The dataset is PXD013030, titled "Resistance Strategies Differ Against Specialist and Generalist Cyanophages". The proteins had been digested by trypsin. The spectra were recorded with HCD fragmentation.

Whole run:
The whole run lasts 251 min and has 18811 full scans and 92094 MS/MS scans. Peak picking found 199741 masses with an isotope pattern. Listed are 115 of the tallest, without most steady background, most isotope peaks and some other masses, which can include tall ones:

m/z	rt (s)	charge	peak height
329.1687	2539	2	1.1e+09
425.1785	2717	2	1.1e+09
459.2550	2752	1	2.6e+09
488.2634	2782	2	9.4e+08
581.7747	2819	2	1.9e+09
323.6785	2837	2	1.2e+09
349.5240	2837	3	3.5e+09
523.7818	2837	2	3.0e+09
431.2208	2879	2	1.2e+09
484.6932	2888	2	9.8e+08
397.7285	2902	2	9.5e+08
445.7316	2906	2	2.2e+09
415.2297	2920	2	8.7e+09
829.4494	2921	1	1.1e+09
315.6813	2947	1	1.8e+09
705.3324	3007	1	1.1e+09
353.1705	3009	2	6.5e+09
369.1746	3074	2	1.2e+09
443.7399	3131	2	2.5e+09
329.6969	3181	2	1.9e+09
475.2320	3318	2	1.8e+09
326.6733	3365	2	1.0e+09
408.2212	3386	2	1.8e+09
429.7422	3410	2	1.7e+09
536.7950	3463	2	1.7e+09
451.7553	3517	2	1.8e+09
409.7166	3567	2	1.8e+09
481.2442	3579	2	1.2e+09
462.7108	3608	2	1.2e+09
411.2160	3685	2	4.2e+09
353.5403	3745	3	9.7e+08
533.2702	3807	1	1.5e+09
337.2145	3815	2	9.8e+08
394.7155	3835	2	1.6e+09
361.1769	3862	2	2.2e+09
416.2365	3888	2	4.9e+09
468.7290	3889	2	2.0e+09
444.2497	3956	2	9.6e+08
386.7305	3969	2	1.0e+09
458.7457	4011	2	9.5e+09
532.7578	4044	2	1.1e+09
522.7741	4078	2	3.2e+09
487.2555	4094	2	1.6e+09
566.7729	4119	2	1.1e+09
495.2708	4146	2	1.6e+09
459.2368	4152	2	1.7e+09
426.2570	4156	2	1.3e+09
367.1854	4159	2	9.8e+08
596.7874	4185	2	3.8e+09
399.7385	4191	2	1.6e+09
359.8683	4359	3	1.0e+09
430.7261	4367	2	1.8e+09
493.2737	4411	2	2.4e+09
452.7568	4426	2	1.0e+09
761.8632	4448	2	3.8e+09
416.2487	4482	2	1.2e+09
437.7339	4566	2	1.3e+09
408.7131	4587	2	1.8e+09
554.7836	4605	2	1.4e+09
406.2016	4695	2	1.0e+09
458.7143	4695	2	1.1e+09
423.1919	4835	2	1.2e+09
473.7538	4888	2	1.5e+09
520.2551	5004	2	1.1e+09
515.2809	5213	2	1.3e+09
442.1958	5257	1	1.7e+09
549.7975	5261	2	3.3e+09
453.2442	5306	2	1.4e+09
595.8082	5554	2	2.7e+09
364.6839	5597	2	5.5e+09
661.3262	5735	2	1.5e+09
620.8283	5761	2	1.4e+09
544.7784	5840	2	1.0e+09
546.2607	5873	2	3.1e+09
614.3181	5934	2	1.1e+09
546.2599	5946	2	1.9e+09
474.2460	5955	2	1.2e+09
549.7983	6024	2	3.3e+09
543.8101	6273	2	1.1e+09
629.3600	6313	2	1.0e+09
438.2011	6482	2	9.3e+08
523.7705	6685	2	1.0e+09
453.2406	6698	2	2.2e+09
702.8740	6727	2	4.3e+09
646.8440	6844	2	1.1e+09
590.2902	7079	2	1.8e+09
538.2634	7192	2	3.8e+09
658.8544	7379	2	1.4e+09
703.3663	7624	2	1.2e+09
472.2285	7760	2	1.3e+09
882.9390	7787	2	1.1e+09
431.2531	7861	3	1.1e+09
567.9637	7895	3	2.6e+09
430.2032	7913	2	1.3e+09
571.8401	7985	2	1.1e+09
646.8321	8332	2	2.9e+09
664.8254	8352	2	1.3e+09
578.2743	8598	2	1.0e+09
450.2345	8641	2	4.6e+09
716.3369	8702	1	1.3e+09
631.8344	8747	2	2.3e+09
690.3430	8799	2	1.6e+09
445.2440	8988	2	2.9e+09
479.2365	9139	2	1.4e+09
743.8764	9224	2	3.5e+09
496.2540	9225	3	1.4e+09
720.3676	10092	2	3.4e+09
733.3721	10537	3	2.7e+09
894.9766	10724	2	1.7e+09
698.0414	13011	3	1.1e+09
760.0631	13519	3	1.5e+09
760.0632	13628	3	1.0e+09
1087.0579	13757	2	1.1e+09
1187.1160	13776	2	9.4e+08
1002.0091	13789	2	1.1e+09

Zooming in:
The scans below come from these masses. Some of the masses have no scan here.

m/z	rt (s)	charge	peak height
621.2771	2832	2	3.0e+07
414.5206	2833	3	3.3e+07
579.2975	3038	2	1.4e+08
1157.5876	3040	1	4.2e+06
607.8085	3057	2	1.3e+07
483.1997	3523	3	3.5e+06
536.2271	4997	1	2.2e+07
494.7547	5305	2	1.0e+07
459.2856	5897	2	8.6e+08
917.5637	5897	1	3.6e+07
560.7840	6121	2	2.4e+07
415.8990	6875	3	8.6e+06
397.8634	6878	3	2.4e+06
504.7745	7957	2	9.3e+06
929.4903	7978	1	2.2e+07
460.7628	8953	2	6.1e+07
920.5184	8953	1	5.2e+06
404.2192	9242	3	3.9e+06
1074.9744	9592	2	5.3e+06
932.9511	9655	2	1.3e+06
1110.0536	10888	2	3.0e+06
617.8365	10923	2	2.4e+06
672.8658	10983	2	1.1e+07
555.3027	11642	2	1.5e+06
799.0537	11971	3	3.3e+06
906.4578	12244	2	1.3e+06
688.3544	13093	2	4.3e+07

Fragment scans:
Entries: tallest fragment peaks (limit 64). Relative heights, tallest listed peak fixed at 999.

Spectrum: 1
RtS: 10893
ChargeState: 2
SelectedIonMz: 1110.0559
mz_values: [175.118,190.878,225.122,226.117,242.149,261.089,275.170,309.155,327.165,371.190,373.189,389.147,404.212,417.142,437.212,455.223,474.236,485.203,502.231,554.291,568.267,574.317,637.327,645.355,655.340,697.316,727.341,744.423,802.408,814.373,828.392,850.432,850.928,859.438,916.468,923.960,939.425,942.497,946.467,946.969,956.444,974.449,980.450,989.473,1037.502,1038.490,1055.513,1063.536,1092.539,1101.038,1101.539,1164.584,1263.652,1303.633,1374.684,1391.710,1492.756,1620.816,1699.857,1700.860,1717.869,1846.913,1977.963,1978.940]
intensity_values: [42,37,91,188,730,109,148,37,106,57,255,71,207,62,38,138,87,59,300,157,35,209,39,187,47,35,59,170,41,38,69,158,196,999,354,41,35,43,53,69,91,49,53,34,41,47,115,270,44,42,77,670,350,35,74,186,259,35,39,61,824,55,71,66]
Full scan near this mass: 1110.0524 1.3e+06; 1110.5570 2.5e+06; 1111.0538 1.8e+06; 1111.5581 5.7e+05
Labelled peaks: nothing assigned
Sequence: unknown

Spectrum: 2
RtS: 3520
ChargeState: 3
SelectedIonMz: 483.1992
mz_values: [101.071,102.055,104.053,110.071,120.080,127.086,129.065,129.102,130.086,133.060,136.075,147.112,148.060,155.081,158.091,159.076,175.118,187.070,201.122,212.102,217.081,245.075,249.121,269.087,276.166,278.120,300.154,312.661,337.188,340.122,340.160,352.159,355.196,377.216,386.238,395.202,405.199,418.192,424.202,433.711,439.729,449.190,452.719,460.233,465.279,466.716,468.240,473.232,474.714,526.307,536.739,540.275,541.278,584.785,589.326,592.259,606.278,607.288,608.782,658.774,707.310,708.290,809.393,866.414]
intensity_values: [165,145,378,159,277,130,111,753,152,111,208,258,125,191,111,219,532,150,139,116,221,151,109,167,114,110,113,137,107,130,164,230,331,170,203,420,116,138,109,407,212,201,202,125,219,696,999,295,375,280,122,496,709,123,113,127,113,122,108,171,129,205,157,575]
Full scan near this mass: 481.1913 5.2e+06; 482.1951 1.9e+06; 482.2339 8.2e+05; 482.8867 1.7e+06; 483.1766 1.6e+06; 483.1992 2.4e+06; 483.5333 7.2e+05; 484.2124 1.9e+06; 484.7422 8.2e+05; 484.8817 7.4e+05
Labelled peaks: y1 +K 147.112, y9 2+ 536.739, y11 2+ +DE 658.774, y1-H2O 129.102, y1-NH3 130.086, y3-H2O 386.238, y10-H2O 2+ 592.259, immonium E 102.055, immonium M 104.053, immonium Y 136.075
Sequence: MDETDSSYDKEK
P(correct): 45%
Other contenders: none

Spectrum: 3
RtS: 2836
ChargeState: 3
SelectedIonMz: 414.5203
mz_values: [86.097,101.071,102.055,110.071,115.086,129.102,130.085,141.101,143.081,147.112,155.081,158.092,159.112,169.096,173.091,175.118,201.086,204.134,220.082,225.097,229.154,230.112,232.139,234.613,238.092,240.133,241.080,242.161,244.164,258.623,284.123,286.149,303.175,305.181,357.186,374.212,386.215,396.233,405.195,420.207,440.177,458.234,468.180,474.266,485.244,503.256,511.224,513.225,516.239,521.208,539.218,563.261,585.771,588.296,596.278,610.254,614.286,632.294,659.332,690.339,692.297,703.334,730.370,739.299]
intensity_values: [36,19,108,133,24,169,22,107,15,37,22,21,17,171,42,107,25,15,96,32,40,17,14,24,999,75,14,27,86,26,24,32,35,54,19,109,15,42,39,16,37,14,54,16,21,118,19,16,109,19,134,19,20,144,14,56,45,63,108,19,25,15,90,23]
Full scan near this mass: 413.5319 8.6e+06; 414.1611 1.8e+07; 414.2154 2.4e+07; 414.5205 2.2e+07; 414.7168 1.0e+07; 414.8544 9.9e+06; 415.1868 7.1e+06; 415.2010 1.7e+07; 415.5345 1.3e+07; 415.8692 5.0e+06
Labelled peaks: y1 +R 175.118, y2 +Q 303.175, y3 +A 374.212, y4 +E 503.256, y5 +E 632.294, y6 +A 703.334, b2 +SH 225.097, b5 +DGA 468.180, b6 +A 539.218, b7 +A 610.254, b8 +E 739.299, y1-NH3 158.092, y2-NH3 286.149, y3-NH3 357.186, y4-H2O 485.244, y5-H2O 614.286, b6-H2O 521.208, a6 511.224, immonium Q 101.071, immonium E 102.055, immonium H 110.071
Sequence: SHDGAAAEEAQR
P(correct): 99%
Other contenders: none

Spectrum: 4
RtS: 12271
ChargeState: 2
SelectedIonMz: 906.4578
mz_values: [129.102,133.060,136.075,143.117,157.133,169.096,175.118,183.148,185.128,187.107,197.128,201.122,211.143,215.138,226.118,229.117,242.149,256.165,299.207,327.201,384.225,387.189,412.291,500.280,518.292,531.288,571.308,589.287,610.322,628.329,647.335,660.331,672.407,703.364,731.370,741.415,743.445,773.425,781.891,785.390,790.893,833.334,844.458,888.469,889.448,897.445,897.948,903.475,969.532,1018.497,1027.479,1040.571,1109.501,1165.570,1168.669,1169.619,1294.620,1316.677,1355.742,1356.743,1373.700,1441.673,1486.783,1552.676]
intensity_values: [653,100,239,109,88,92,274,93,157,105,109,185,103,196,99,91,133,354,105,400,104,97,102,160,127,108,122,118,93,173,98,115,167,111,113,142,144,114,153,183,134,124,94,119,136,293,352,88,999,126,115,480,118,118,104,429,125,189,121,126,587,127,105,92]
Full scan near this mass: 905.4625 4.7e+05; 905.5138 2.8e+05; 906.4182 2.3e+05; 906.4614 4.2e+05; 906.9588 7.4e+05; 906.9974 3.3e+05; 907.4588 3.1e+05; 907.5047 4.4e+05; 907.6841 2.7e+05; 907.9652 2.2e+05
Labelled peaks: nothing assigned
Sequence: unidentified

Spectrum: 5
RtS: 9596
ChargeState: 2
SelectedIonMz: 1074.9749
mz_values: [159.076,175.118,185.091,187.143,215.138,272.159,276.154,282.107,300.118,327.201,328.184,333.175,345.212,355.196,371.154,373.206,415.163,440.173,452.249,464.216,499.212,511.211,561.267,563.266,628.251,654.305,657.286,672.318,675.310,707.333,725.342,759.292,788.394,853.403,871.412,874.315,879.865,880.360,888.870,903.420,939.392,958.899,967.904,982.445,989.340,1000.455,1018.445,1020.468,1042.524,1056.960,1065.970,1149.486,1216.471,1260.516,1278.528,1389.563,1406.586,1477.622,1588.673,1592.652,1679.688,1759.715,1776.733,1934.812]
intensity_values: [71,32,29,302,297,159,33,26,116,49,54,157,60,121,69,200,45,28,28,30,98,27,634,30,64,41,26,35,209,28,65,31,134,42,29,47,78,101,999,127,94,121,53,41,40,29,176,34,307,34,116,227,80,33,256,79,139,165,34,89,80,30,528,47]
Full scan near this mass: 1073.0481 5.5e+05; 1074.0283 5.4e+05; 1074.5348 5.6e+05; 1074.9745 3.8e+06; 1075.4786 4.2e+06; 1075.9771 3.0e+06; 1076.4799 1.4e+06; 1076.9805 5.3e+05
Labelled peaks: y2 +EK 276.154, y7 788.394, y8 +D 903.420, y9 +D 1018.445, y10 +M 1149.486, y11 +E 1278.528, y12 +Q 1406.586, y13 +A 1477.622, y14 +D 1592.652, y15 +S 1679.688, y16 +P 1776.733, y16 2+ 888.870, y17 2+ +T 939.392, y18 +G 1934.812, y18 2+ 967.904, b2 +TL 215.138, b3 +G 272.159, b4 +T 373.206, b7 +PSD 672.318, b9 +AQ 871.412, b10 +E 1000.455, b15 1588.673, y11-H2O 1260.516, y12-NH3 1389.563, y16-NH3 1759.715, y16-H2O 2+ 879.865, y16-NH3 2+ 880.360, y18-H2O 2+ 958.899, b4-H2O 355.196, b5-H2O 452.249, b7-H2O 654.305, b8-H2O 725.342, b9-H2O 853.403, b10-H2O 982.445, a2 187.143, a4 345.212, precursor-H2O 2+ 1065.970, internal GT 159.076, internal PS 185.091, internal PSD-H2O 282.107, internal PSD 300.118, internal PSDA 371.154, internal PSDAQ 499.212, internal PSDAQE 628.251
Sequence: TLGTPSDAQEMDDLNPSTEK
P(correct): 99%
Other contenders: none

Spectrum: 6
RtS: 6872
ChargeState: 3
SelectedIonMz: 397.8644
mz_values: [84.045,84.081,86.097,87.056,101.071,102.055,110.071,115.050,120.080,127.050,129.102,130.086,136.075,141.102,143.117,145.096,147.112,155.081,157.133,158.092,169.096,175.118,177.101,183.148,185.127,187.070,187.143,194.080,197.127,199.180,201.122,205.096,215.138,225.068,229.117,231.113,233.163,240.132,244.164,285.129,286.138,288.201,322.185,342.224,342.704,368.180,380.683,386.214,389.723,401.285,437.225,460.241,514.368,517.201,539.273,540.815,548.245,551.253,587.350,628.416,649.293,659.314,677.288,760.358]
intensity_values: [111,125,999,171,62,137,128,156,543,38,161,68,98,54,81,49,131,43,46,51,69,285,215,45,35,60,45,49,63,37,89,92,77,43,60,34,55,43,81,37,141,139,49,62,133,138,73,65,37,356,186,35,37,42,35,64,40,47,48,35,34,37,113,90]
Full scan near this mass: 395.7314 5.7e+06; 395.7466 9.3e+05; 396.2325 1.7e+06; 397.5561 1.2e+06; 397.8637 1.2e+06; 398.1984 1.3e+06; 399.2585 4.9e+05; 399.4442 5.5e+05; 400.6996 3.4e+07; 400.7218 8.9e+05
Labelled peaks: y1 +K 147.112, y2 +P 244.164, y5 +DHY 659.314, y6 +T 760.358, y6 2+ 380.683, y7 2+ +L 437.225, y9 2+ +GF 539.273, b2 +GG 115.050, y1-H2O 129.102, y1-NH3 130.086, a2 87.056, internal GF-CO 177.101, internal LT-CO 187.143, internal LT-H2O 197.127, internal GF 205.096, internal LT 215.138, internal TDHY 517.201, immonium K-NH3 84.081, immonium L/I 86.097, immonium H 110.071, immonium F 120.080, immonium Y 136.075
Sequence: GGGFLTDHYPK
P(correct): 99%
Other contenders: none

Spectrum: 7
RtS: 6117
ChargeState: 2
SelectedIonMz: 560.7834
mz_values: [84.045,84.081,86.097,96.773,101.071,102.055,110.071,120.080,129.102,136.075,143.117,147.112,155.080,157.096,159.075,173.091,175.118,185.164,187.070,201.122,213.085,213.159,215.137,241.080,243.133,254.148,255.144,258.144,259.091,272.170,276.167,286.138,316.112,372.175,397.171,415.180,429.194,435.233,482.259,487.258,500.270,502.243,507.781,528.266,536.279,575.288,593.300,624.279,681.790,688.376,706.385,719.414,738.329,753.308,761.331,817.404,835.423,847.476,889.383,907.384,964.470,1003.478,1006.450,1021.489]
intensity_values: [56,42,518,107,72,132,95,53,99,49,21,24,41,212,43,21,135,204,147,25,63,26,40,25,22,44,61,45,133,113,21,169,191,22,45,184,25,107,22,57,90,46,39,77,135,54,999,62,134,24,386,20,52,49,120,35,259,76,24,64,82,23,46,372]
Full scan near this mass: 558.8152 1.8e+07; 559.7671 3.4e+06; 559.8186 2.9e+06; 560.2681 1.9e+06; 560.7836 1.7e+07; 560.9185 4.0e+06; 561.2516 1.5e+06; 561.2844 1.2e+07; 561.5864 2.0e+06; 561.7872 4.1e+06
Labelled peaks: nothing assigned
Sequence: none found

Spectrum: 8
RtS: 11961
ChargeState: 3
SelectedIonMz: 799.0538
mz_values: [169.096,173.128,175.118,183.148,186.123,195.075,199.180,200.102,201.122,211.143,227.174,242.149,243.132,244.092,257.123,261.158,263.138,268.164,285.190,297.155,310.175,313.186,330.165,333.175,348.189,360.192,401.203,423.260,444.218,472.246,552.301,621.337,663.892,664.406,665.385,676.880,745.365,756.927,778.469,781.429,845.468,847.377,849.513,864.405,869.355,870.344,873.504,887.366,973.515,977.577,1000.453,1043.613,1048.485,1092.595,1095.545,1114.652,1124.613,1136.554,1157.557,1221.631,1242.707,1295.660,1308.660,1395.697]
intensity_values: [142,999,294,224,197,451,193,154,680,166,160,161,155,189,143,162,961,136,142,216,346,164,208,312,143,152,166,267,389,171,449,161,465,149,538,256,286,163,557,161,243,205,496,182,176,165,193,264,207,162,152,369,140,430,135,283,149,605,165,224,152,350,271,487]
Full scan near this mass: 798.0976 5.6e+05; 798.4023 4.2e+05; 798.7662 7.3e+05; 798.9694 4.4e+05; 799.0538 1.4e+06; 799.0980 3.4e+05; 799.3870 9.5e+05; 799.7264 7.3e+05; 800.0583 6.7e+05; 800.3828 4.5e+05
Labelled peaks: y2 +YK 310.175, y3 +L 423.260, y4 +E 552.301, y5 +L 665.385, y6 +L 778.469, y7 +A 849.513, y8 +Q 977.577, y9 +D 1092.595, y10 +E 1221.631, y11 +S 1308.660, y12 +S 1395.697, b2 +SI 201.122, b3 +E 330.165, b4 +A 401.203, b5 +A 472.246, b9 887.366, b10 +I 1000.453, b9-H2O 869.355, b9-NH3 870.344, a2 173.128, internal LL-CO 199.180, internal QA 200.102, internal LL 227.174, internal IE 243.132, internal DQ 244.092, internal AAN 257.123, internal QAL 313.186
Sequence: SIEAANDEGISSEDQALLELYK
P(correct): 99%
Other contenders: none

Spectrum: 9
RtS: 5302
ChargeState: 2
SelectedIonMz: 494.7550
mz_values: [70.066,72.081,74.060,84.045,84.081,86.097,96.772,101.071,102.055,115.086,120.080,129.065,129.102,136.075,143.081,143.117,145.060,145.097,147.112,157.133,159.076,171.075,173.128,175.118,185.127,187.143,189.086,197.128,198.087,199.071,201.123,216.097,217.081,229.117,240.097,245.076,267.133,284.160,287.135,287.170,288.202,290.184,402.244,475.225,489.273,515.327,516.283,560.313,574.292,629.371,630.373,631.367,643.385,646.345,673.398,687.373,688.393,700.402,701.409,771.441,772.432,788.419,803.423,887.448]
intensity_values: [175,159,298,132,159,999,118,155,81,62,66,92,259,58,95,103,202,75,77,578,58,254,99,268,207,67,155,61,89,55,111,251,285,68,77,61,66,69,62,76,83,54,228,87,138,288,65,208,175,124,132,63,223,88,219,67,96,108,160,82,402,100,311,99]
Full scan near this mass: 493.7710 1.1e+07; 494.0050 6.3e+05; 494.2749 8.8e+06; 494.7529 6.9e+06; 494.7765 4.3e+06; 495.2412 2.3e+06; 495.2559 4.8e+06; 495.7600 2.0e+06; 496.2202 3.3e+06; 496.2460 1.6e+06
Labelled peaks: y1 +R 175.118, y2 +L 288.202, y3 +N 402.244, y4 +I 515.327, y5 +Q 643.385, y6 +E 772.432, y7 +D 887.448, b2 +TD 217.081, b2-H2O 199.071, a1 74.060, a2 189.086, immonium E-H2O 84.045, immonium L/I 86.097, immonium Q 101.071, immonium E 102.055
Sequence: TDEQINLR
P(correct): 99%
Other contenders: none

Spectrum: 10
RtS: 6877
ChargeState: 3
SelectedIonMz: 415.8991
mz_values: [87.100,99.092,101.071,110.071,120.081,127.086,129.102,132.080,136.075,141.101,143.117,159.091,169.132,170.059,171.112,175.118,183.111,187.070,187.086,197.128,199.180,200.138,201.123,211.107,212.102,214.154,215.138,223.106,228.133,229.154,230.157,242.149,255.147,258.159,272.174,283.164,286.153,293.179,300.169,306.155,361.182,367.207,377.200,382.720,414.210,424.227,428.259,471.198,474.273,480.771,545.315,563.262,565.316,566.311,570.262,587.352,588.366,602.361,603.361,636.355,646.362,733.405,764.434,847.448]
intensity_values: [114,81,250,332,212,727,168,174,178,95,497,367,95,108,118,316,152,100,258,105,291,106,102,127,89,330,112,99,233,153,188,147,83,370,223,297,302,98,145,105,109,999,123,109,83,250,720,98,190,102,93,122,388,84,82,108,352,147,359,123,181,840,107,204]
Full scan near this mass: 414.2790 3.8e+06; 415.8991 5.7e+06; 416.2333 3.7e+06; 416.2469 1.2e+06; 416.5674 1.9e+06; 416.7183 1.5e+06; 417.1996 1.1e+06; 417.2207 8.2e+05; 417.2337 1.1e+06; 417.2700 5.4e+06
Labelled peaks: y1 +R 175.118, y4 +PGV 428.259, y5 +H 565.316, y5 2+ 283.164, y6 +A 636.355, y7 +P 733.405, y7 2+ 367.207, y8 +N 847.448, y8 2+ 424.227, y9 2+ +L 480.771, b2 +VW 286.153, a2 258.159, internal LN-CO 200.138, internal NP 212.102, internal LN 228.133, internal WL-CO 272.174, internal WL 300.169, internal PAH 306.155, internal WLN 414.210, immonium H 110.071, immonium W 159.091
Sequence: VWLNPAHPGVR
P(correct): 99%
Other contenders: none

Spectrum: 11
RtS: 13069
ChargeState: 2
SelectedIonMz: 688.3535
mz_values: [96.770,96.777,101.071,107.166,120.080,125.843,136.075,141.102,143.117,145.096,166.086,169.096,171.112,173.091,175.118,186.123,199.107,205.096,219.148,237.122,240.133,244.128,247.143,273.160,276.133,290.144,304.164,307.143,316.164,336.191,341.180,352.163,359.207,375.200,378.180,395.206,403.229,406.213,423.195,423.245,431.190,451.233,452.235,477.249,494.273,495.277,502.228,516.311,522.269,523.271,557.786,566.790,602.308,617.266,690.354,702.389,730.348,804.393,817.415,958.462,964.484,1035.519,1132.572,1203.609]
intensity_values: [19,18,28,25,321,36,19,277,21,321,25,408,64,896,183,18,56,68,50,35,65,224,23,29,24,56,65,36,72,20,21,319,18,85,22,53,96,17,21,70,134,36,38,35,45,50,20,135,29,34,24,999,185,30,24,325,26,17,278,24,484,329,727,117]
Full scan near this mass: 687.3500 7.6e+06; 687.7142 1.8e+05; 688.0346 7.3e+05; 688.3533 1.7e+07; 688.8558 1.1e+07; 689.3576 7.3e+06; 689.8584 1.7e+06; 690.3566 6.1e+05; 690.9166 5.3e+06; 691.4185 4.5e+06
Labelled peaks: nothing assigned
Sequence: unassigned

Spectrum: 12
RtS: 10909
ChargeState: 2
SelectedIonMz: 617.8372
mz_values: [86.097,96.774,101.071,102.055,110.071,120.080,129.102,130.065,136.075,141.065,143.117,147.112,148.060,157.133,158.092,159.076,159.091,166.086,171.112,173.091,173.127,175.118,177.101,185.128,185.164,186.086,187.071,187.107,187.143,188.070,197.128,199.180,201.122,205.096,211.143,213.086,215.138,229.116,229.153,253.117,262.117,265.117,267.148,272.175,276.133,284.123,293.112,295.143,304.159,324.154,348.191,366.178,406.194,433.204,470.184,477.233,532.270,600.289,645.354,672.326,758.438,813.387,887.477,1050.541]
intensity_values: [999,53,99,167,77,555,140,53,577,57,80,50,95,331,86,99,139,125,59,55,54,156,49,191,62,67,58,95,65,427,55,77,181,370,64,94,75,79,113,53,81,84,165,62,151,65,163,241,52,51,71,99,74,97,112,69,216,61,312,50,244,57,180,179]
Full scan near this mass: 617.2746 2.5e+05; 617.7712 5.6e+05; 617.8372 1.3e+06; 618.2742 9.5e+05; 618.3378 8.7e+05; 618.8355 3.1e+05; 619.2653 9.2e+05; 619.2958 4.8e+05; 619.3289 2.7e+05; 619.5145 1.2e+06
Labelled peaks: y1 +E 148.060, y2 +R 304.159, y3 +E 433.204, y4 +V 532.270, y5 +L 645.354, y6 +L 758.438, y7 +E 887.477, y8 +Y 1050.541, b2 +AL 185.128, b3 +Y 348.191, b4 +E 477.233, a2 157.133, internal LYE 406.194, immonium L/I 86.097, immonium E 102.055, immonium Y 136.075
Sequence: ALYELLVERE
P(correct): 99%
Other contenders: none

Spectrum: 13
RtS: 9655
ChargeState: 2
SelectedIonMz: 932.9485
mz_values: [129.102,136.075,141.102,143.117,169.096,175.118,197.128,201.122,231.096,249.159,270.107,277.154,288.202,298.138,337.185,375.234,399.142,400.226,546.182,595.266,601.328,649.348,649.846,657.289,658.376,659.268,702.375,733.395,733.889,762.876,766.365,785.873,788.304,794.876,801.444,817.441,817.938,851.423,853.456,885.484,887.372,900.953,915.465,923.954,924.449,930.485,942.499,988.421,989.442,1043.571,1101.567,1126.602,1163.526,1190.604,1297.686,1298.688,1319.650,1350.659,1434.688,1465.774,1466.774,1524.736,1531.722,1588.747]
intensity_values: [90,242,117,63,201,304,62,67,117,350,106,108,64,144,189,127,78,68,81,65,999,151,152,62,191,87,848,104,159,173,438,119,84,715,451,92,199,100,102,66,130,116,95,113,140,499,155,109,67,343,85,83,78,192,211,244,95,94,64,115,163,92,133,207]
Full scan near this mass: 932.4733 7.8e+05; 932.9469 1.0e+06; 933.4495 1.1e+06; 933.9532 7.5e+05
Labelled peaks: y1 +R 175.118, y2 +I 288.202, y3 +S 375.234, y5 +PE 601.328, y6 +T 702.375, y7 +V 801.444, y8 +E 930.485, y9 +L 1043.571, y10 +M[+15.9949] 1190.604, y11 +E 1319.650, y13 +PD 1531.722, y13 2+ 766.365, y14 +G 1588.747, y14 2+ 794.876, y15 2+ +I 851.423, b2 +YI 277.154, b10 1163.526, y10-CH4SO 1126.602, y14-CH4SO 2+ 762.876, y14-H2O 2+ 785.873, b6-H2O 657.289, a2 249.159, precursor-CH4SO 2+ 900.953, internal VT 201.122, internal GPD 270.107, immonium Y 136.075
Sequence: YIGPDEM[+15.9949]LEVTPESIR
P(correct): 99%
Other contenders: none

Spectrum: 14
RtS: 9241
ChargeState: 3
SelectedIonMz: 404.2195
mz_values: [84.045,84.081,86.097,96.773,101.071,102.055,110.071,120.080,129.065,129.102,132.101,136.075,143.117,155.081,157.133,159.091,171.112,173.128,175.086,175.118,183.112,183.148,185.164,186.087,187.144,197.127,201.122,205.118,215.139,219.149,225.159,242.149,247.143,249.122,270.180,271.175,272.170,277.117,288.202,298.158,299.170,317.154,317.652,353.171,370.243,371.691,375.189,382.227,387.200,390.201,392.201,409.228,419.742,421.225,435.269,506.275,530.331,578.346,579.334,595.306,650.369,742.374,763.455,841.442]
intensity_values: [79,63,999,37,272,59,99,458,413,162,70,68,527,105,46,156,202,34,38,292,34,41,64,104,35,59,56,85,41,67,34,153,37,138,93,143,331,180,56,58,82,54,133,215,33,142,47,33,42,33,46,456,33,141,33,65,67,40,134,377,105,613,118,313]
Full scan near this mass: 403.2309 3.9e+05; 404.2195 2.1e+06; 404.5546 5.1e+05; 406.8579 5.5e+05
Labelled peaks: y1 +R 175.118, y2 +P 272.170, y3 +H 409.228, y3 2+ 205.118, y4 +W 595.306, y4 2+ 298.158, y5 +F 742.374, y5 2+ 371.691, y6 +V 841.442, y6 2+ 421.225, y8 2+ +GL 506.275, b2 +AG 129.065, y3-NH3 392.201, a2 101.071, internal GL-CO 143.117, internal GL 171.112, internal GAG 186.087, internal VF-CO 219.149, internal AGL 242.149, internal VF 247.143, internal GLV 270.180, internal GAGL 299.170, immonium L/I 86.097, immonium H 110.071, immonium F 120.080, immonium W 159.091
Sequence: AGAGLVFWHPR
P(correct): 99%
Other contenders: none

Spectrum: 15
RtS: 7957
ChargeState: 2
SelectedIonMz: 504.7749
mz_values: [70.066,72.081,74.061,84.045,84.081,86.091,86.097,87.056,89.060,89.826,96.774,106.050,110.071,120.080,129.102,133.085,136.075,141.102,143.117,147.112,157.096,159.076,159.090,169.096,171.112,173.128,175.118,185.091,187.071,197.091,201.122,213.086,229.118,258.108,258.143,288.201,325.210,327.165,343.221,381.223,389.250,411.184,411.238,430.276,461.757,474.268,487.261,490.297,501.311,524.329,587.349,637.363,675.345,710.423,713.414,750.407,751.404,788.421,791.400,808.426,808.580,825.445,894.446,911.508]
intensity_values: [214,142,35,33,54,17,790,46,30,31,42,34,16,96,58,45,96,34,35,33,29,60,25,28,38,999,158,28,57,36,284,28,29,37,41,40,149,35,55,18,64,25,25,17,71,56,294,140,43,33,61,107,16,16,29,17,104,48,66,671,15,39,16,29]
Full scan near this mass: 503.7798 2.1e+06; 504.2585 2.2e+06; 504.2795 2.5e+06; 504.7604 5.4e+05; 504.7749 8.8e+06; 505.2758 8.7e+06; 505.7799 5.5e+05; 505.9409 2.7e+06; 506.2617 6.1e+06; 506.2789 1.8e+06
Labelled peaks: y1 +R 175.118, y2 +I 288.201, y3 +T 389.250, y4 +T 490.297, y5 +F 637.363, y6 +N 751.404, y7 +G 808.426, b2 +SL 201.122, b3 +G 258.143, y7-NH3 791.400, a2 173.128, internal LG-CO 143.117, internal LG 171.112, immonium T 74.061, immonium L/I 86.097, immonium N 87.056, immonium F 120.080
Sequence: SLGNFTTIR
P(correct): 99%
Other contenders: none

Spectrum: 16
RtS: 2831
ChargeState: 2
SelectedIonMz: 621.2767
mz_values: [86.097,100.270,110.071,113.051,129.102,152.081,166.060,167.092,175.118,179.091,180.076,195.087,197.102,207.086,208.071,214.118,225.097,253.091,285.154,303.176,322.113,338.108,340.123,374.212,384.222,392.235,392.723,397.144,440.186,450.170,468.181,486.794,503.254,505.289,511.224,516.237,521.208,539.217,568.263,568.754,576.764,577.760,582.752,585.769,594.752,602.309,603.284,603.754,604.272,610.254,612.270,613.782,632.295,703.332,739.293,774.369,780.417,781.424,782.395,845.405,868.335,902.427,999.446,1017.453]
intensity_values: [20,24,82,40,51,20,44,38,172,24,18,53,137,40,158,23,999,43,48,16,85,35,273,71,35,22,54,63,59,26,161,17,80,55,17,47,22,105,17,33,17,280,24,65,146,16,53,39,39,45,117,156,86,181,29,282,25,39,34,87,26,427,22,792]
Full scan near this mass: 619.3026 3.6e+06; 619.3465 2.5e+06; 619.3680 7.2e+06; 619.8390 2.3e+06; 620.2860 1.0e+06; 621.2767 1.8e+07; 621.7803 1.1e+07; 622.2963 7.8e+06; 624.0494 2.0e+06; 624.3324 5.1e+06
The same neutral mass as scan 3, in a different charge state and at about the same time. The peaks in common include that scan's b7, b8, y1, y2, y3, y4, y5 and y6.
Labelled peaks: y1 +R 175.118, y2 +Q 303.176, y3 +A 374.212, y4 +E 503.254, y5 +E 632.295, y6 +A 703.332, y7 +A 774.369, y8 +A 845.405, y9 +G 902.427, y10 +D 1017.453, y11 2+ +H 577.760, b2 +SH 225.097, b3 +D 340.123, b4 +G 397.144, b5 +A 468.181, b6 +A 539.217, b7 +A 610.254, b8 +E 739.293, b9 +E 868.335, y10-H2O 999.446, y11-H2O 2+ 568.754, b2-H2O 207.086, b3-H2O 322.113, b5-H2O 450.170, b6-H2O 521.208, a2 197.102, a5 440.186, a6 511.224, precursor-H2O 2+ 612.270, internal AAA 214.118, internal HD 253.091, immonium H 110.071
Sequence: SHDGAAAEEAQR
P(correct): 99%
Other contenders: none

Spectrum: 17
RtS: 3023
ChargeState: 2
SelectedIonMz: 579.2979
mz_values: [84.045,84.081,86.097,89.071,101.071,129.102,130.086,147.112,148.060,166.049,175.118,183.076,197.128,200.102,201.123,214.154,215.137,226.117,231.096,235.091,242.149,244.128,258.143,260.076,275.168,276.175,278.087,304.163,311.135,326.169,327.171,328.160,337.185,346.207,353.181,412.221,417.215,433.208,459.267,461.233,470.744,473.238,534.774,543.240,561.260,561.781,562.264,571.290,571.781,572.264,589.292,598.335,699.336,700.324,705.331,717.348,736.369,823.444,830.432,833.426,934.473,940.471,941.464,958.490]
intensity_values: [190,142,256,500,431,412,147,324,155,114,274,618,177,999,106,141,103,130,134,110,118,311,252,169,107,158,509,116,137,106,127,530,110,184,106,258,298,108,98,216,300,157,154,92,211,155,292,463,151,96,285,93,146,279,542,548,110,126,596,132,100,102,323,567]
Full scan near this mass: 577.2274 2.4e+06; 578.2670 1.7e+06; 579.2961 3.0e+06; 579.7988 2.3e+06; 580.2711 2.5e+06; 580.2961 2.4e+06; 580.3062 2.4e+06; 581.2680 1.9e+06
Labelled peaks: y1 +K 147.112, y2 +Q 275.168, y3 +A 346.207, y4 +D 461.233, y5 +Q 589.292, y6 +Q 717.348, y7 +I 830.432, y8 +Q 958.490, b2 +AQ 200.102, b3 +Q 328.160, y1-H2O 129.102, y1-NH3 130.086, y2-NH3 258.143, y5-NH3 572.264, y6-H2O 699.336, y6-NH3 700.324, y8-H2O 940.471, y8-NH3 941.464, y8-H2O 2+ 470.744, y9-H2O 2+ 534.774, b2-NH3 183.076, b3-NH3 311.135, internal QI-CO 214.154, internal QI 242.149, immonium Q-NH3 84.045, immonium K-NH3 84.081, immonium L/I 86.097, immonium Q 101.071
Sequence: AQQIQQDAQK
P(correct): 99%
Other contenders: none

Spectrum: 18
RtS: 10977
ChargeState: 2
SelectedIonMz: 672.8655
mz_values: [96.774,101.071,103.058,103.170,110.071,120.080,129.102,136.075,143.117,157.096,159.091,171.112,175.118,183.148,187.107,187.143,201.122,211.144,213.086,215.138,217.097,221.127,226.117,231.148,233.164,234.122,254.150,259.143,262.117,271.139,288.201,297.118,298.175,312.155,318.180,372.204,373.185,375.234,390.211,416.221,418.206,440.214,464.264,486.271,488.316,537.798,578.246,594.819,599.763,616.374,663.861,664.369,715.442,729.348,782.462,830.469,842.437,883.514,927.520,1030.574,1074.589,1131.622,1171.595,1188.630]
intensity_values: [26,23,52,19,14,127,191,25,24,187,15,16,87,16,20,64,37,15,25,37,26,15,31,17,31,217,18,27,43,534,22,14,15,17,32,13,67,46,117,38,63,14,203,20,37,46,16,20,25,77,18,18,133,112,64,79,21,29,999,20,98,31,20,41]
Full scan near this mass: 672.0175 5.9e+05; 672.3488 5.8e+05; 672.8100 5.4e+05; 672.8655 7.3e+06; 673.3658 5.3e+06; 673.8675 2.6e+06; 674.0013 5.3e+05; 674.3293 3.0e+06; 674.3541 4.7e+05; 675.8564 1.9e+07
Labelled peaks: y1 +R 175.118, y2 +I 288.201, y3 +S 375.234, y4 +L 488.316, y5 +Q 616.374, y6 +V 715.442, y7 +D 830.469, y8 +P 927.520, y8 2+ 464.264, y9 +F 1074.589, y9 2+ 537.798, y10 +N 1188.630, y10 2+ 594.819, b2 +GV 157.096, b3 +N 271.139, b4 +F 418.206, b7 +PDV 729.348, y10-NH3 1171.595, a2 129.102, a4 390.211, precursor-H2O 2+ 663.861, internal LS 201.122, internal PD 213.086, internal NF-CO 234.122, internal NF 262.117, internal PDV 312.155, internal PDVQ 440.214, immonium Q 101.071, immonium F 120.080, precursor-H2O 2+ isotope 664.369
Sequence: GVNFPDVQLSIR
P(correct): 99%
Other contenders: none

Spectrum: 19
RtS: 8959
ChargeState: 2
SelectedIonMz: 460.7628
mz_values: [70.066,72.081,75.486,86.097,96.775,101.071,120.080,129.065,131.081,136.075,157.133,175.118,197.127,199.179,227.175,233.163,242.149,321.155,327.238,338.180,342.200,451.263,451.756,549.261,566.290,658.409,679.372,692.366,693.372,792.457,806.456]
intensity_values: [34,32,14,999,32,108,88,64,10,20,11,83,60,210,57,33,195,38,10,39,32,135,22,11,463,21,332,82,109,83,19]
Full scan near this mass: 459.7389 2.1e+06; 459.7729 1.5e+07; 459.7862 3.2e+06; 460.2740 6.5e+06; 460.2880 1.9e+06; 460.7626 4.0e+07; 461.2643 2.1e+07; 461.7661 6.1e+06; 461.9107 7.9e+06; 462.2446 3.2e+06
Labelled peaks: y1 +R 175.118, y3 +YL 451.263, y4 +D 566.290, y5 +L 679.372, y6 +L 792.457, b2 +QL 242.149, y4-NH3 549.261, a1 101.071, a3 327.238, precursor-H2O 2+ 451.756, internal LL-CO 199.179, internal LL 227.175, internal LLD 342.200, immonium L/I 86.097, immonium Y 136.075
Sequence: QLLDYLR
P(correct): 90%
Other contenders: none

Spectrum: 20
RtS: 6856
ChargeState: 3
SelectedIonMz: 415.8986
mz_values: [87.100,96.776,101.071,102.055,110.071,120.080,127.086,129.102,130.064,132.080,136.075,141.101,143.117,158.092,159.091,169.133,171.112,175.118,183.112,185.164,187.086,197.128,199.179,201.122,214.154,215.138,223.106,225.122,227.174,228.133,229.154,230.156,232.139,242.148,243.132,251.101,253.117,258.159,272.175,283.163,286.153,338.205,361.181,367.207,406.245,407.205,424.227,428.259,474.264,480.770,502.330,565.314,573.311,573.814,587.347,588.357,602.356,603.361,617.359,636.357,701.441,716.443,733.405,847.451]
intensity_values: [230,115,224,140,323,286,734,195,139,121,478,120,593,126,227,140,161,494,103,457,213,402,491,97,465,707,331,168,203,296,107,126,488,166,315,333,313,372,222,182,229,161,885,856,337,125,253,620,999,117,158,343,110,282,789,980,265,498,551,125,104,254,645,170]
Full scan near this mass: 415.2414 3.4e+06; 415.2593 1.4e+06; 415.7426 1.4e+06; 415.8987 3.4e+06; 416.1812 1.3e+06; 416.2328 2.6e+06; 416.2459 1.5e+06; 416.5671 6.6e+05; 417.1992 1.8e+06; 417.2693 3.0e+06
Same precursor as scan 10 and at about the same time. The peaks in common include that scan's y5, y5 2+, y6, y7, y7 2+, y8, y8 2+ and y9 2+.
Labelled peaks: y1 +R 175.118, y4 +PGV 428.259, y5 +H 565.314, y5 2+ 283.163, y6 +A 636.357, y7 +P 733.405, y7 2+ 367.207, y8 +N 847.451, y8 2+ 424.227, y9 2+ +L 480.770, y10 2+ +W 573.814, b2 +VW 286.153, y1-NH3 158.092, a2 258.159, immonium H 110.071, immonium W 159.091
Sequence: VWLNPAHPGVR
P(correct): 99%
Other contenders: none

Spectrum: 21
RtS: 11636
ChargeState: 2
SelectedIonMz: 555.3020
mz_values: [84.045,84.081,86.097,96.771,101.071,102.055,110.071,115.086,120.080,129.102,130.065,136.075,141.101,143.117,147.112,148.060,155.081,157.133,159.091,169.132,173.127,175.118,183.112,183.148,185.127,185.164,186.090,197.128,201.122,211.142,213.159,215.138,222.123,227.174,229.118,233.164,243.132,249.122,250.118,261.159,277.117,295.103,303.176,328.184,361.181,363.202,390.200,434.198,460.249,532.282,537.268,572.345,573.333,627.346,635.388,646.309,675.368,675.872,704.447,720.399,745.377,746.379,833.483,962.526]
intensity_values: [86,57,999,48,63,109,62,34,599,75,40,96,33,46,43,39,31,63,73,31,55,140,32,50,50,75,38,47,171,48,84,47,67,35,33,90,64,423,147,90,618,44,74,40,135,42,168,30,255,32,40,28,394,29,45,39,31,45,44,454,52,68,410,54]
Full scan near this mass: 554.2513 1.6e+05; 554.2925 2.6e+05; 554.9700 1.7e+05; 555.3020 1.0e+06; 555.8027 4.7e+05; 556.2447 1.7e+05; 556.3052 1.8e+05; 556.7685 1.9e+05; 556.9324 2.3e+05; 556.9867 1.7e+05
Labelled peaks: y1 +E 148.060, y3 +GR 361.181, y4 +V 460.249, y5 +I 573.333, y6 +F 720.399, y7 +L 833.483, y8 +E 962.526, b2 +FE 277.117, b3 +L 390.200, b4 +F 537.268, a2 249.122, internal IV-CO 185.164, internal IV 213.159, internal EL-CO 215.138, internal LF-CO 233.164, internal EL 243.132, internal LF 261.159, immonium E-H2O 84.045, immonium L/I 86.097, immonium E 102.055, immonium F 120.080
Sequence: FELFIVGRE
P(correct): 99%
Other contenders: none

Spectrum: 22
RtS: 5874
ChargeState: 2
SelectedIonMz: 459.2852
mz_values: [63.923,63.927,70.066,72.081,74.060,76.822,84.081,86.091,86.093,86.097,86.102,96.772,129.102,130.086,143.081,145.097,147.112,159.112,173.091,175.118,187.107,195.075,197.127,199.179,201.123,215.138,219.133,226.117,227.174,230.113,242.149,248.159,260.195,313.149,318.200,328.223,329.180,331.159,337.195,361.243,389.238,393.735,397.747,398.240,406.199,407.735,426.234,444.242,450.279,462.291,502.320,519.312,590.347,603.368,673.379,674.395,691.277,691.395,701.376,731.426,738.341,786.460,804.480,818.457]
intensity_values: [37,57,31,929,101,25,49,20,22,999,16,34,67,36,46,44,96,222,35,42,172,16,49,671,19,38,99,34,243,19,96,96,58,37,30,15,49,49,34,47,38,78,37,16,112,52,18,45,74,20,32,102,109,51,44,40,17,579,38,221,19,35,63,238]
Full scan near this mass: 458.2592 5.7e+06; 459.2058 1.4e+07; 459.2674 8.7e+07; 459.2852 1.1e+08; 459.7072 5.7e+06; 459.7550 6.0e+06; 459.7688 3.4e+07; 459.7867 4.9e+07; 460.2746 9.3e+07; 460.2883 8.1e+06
Labelled peaks: y1 +K 147.112, y2 +T 248.159, y3 +I 361.243, y4 +T 462.291, y5 +G 519.312, y6 +A 590.347, y7 +T 691.395, y8 +L 804.480, b2 +LL 227.174, b3 +T 328.223, y1-H2O 129.102, y1-NH3 130.086, y7-H2O 673.379, y7-H2O 2+ 337.195, y8-H2O 2+ 393.735, a2 199.179, precursor-H2O 2+ 450.279, internal TA-CO 145.097, internal TA 173.091, internal LT-H2O 197.127, internal LT 215.138, internal TAG 230.113, internal TAGT 331.159, immonium T 74.060, immonium K-NH3 84.081, immonium L/I 86.097
Sequence: LLTAGTITK
P(correct): 99%
Other contenders: none

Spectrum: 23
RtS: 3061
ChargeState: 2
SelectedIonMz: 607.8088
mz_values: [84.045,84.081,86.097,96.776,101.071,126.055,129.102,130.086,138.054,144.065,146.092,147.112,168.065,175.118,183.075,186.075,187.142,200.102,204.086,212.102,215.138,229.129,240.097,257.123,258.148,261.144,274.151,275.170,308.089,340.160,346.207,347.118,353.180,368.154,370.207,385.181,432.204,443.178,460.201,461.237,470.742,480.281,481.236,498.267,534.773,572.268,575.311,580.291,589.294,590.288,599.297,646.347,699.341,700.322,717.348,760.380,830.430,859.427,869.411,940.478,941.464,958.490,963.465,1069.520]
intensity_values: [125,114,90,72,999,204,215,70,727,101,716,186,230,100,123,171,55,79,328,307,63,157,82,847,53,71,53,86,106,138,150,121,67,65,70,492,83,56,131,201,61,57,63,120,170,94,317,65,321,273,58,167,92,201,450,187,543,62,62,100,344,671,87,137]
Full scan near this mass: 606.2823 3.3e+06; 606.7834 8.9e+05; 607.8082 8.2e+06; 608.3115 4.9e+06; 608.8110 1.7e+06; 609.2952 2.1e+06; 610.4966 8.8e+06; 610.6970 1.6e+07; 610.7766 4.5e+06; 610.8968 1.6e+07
Relative to scan 17, the neutral mass is about 57.02 Da heavier. Recurring here: scan 17's y1, y2, y3, y4, y5, y6, y7 and y8. Moved by the same mass: that scan's b2 to 257.123, b3 to 385.181.
Labelled peaks: y1 +K 147.112, y2 +Q 275.170, y3 +A 346.207, y4 +D 461.237, y5 +Q 589.294, y6 +Q 717.348, y7 +I 830.430, y8 +Q 958.490, b2 +[+57.0215]-AQ 257.123, b3 +Q 385.181, b4 +I 498.267, b7 +QQD 869.411, y1-H2O 129.102, y1-NH3 130.086, y5-NH3 572.268, y6-H2O 699.341, y6-NH3 700.322, y8-H2O 940.478, y8-NH3 941.464, y8-H2O 2+ 470.742, y9-NH3 1069.520, y9-H2O 2+ 534.773, b2-NH3 240.097, b3-NH3 368.154, b4-NH3 481.236, a1 101.071, a2 229.129, precursor-NH3 2+ 599.297, internal AQ 200.102, internal QQI 370.207, immonium Q-NH3 84.045, immonium K-NH3 84.081, immonium L/I 86.097
Sequence: [+57.0215]-AQQIQQDAQK
P(correct): 60%
Other contenders: none

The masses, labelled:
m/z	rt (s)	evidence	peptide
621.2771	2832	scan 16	SHDGAAAEEAQR
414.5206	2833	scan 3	SHDGAAAEEAQR
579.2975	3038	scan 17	AQQIQQDAQK
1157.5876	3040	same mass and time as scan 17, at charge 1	AQQIQQDAQK
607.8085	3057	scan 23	[+57.0215]-AQQIQQDAQK (uncertain)
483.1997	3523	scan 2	MDETDSSYDKEK (only a guess)
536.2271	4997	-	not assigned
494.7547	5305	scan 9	TDEQINLR
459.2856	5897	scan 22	LLTAGTITK
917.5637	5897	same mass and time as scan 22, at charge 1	LLTAGTITK
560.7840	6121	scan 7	not assigned
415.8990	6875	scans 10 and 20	VWLNPAHPGVR
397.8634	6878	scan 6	GGGFLTDHYPK
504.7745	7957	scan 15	SLGNFTTIR
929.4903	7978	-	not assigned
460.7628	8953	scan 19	QLLDYLR
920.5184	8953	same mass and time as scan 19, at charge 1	QLLDYLR
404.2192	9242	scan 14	AGAGLVFWHPR
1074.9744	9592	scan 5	TLGTPSDAQEMDDLNPSTEK
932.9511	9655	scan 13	YIGPDEM[+15.9949]LEVTPESIR
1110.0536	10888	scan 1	not assigned
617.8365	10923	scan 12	ALYELLVERE
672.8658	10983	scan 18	GVNFPDVQLSIR
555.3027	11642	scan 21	FELFIVGRE
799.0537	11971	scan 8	SIEAANDEGISSEDQALLELYK
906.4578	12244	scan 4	not assigned
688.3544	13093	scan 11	not assigned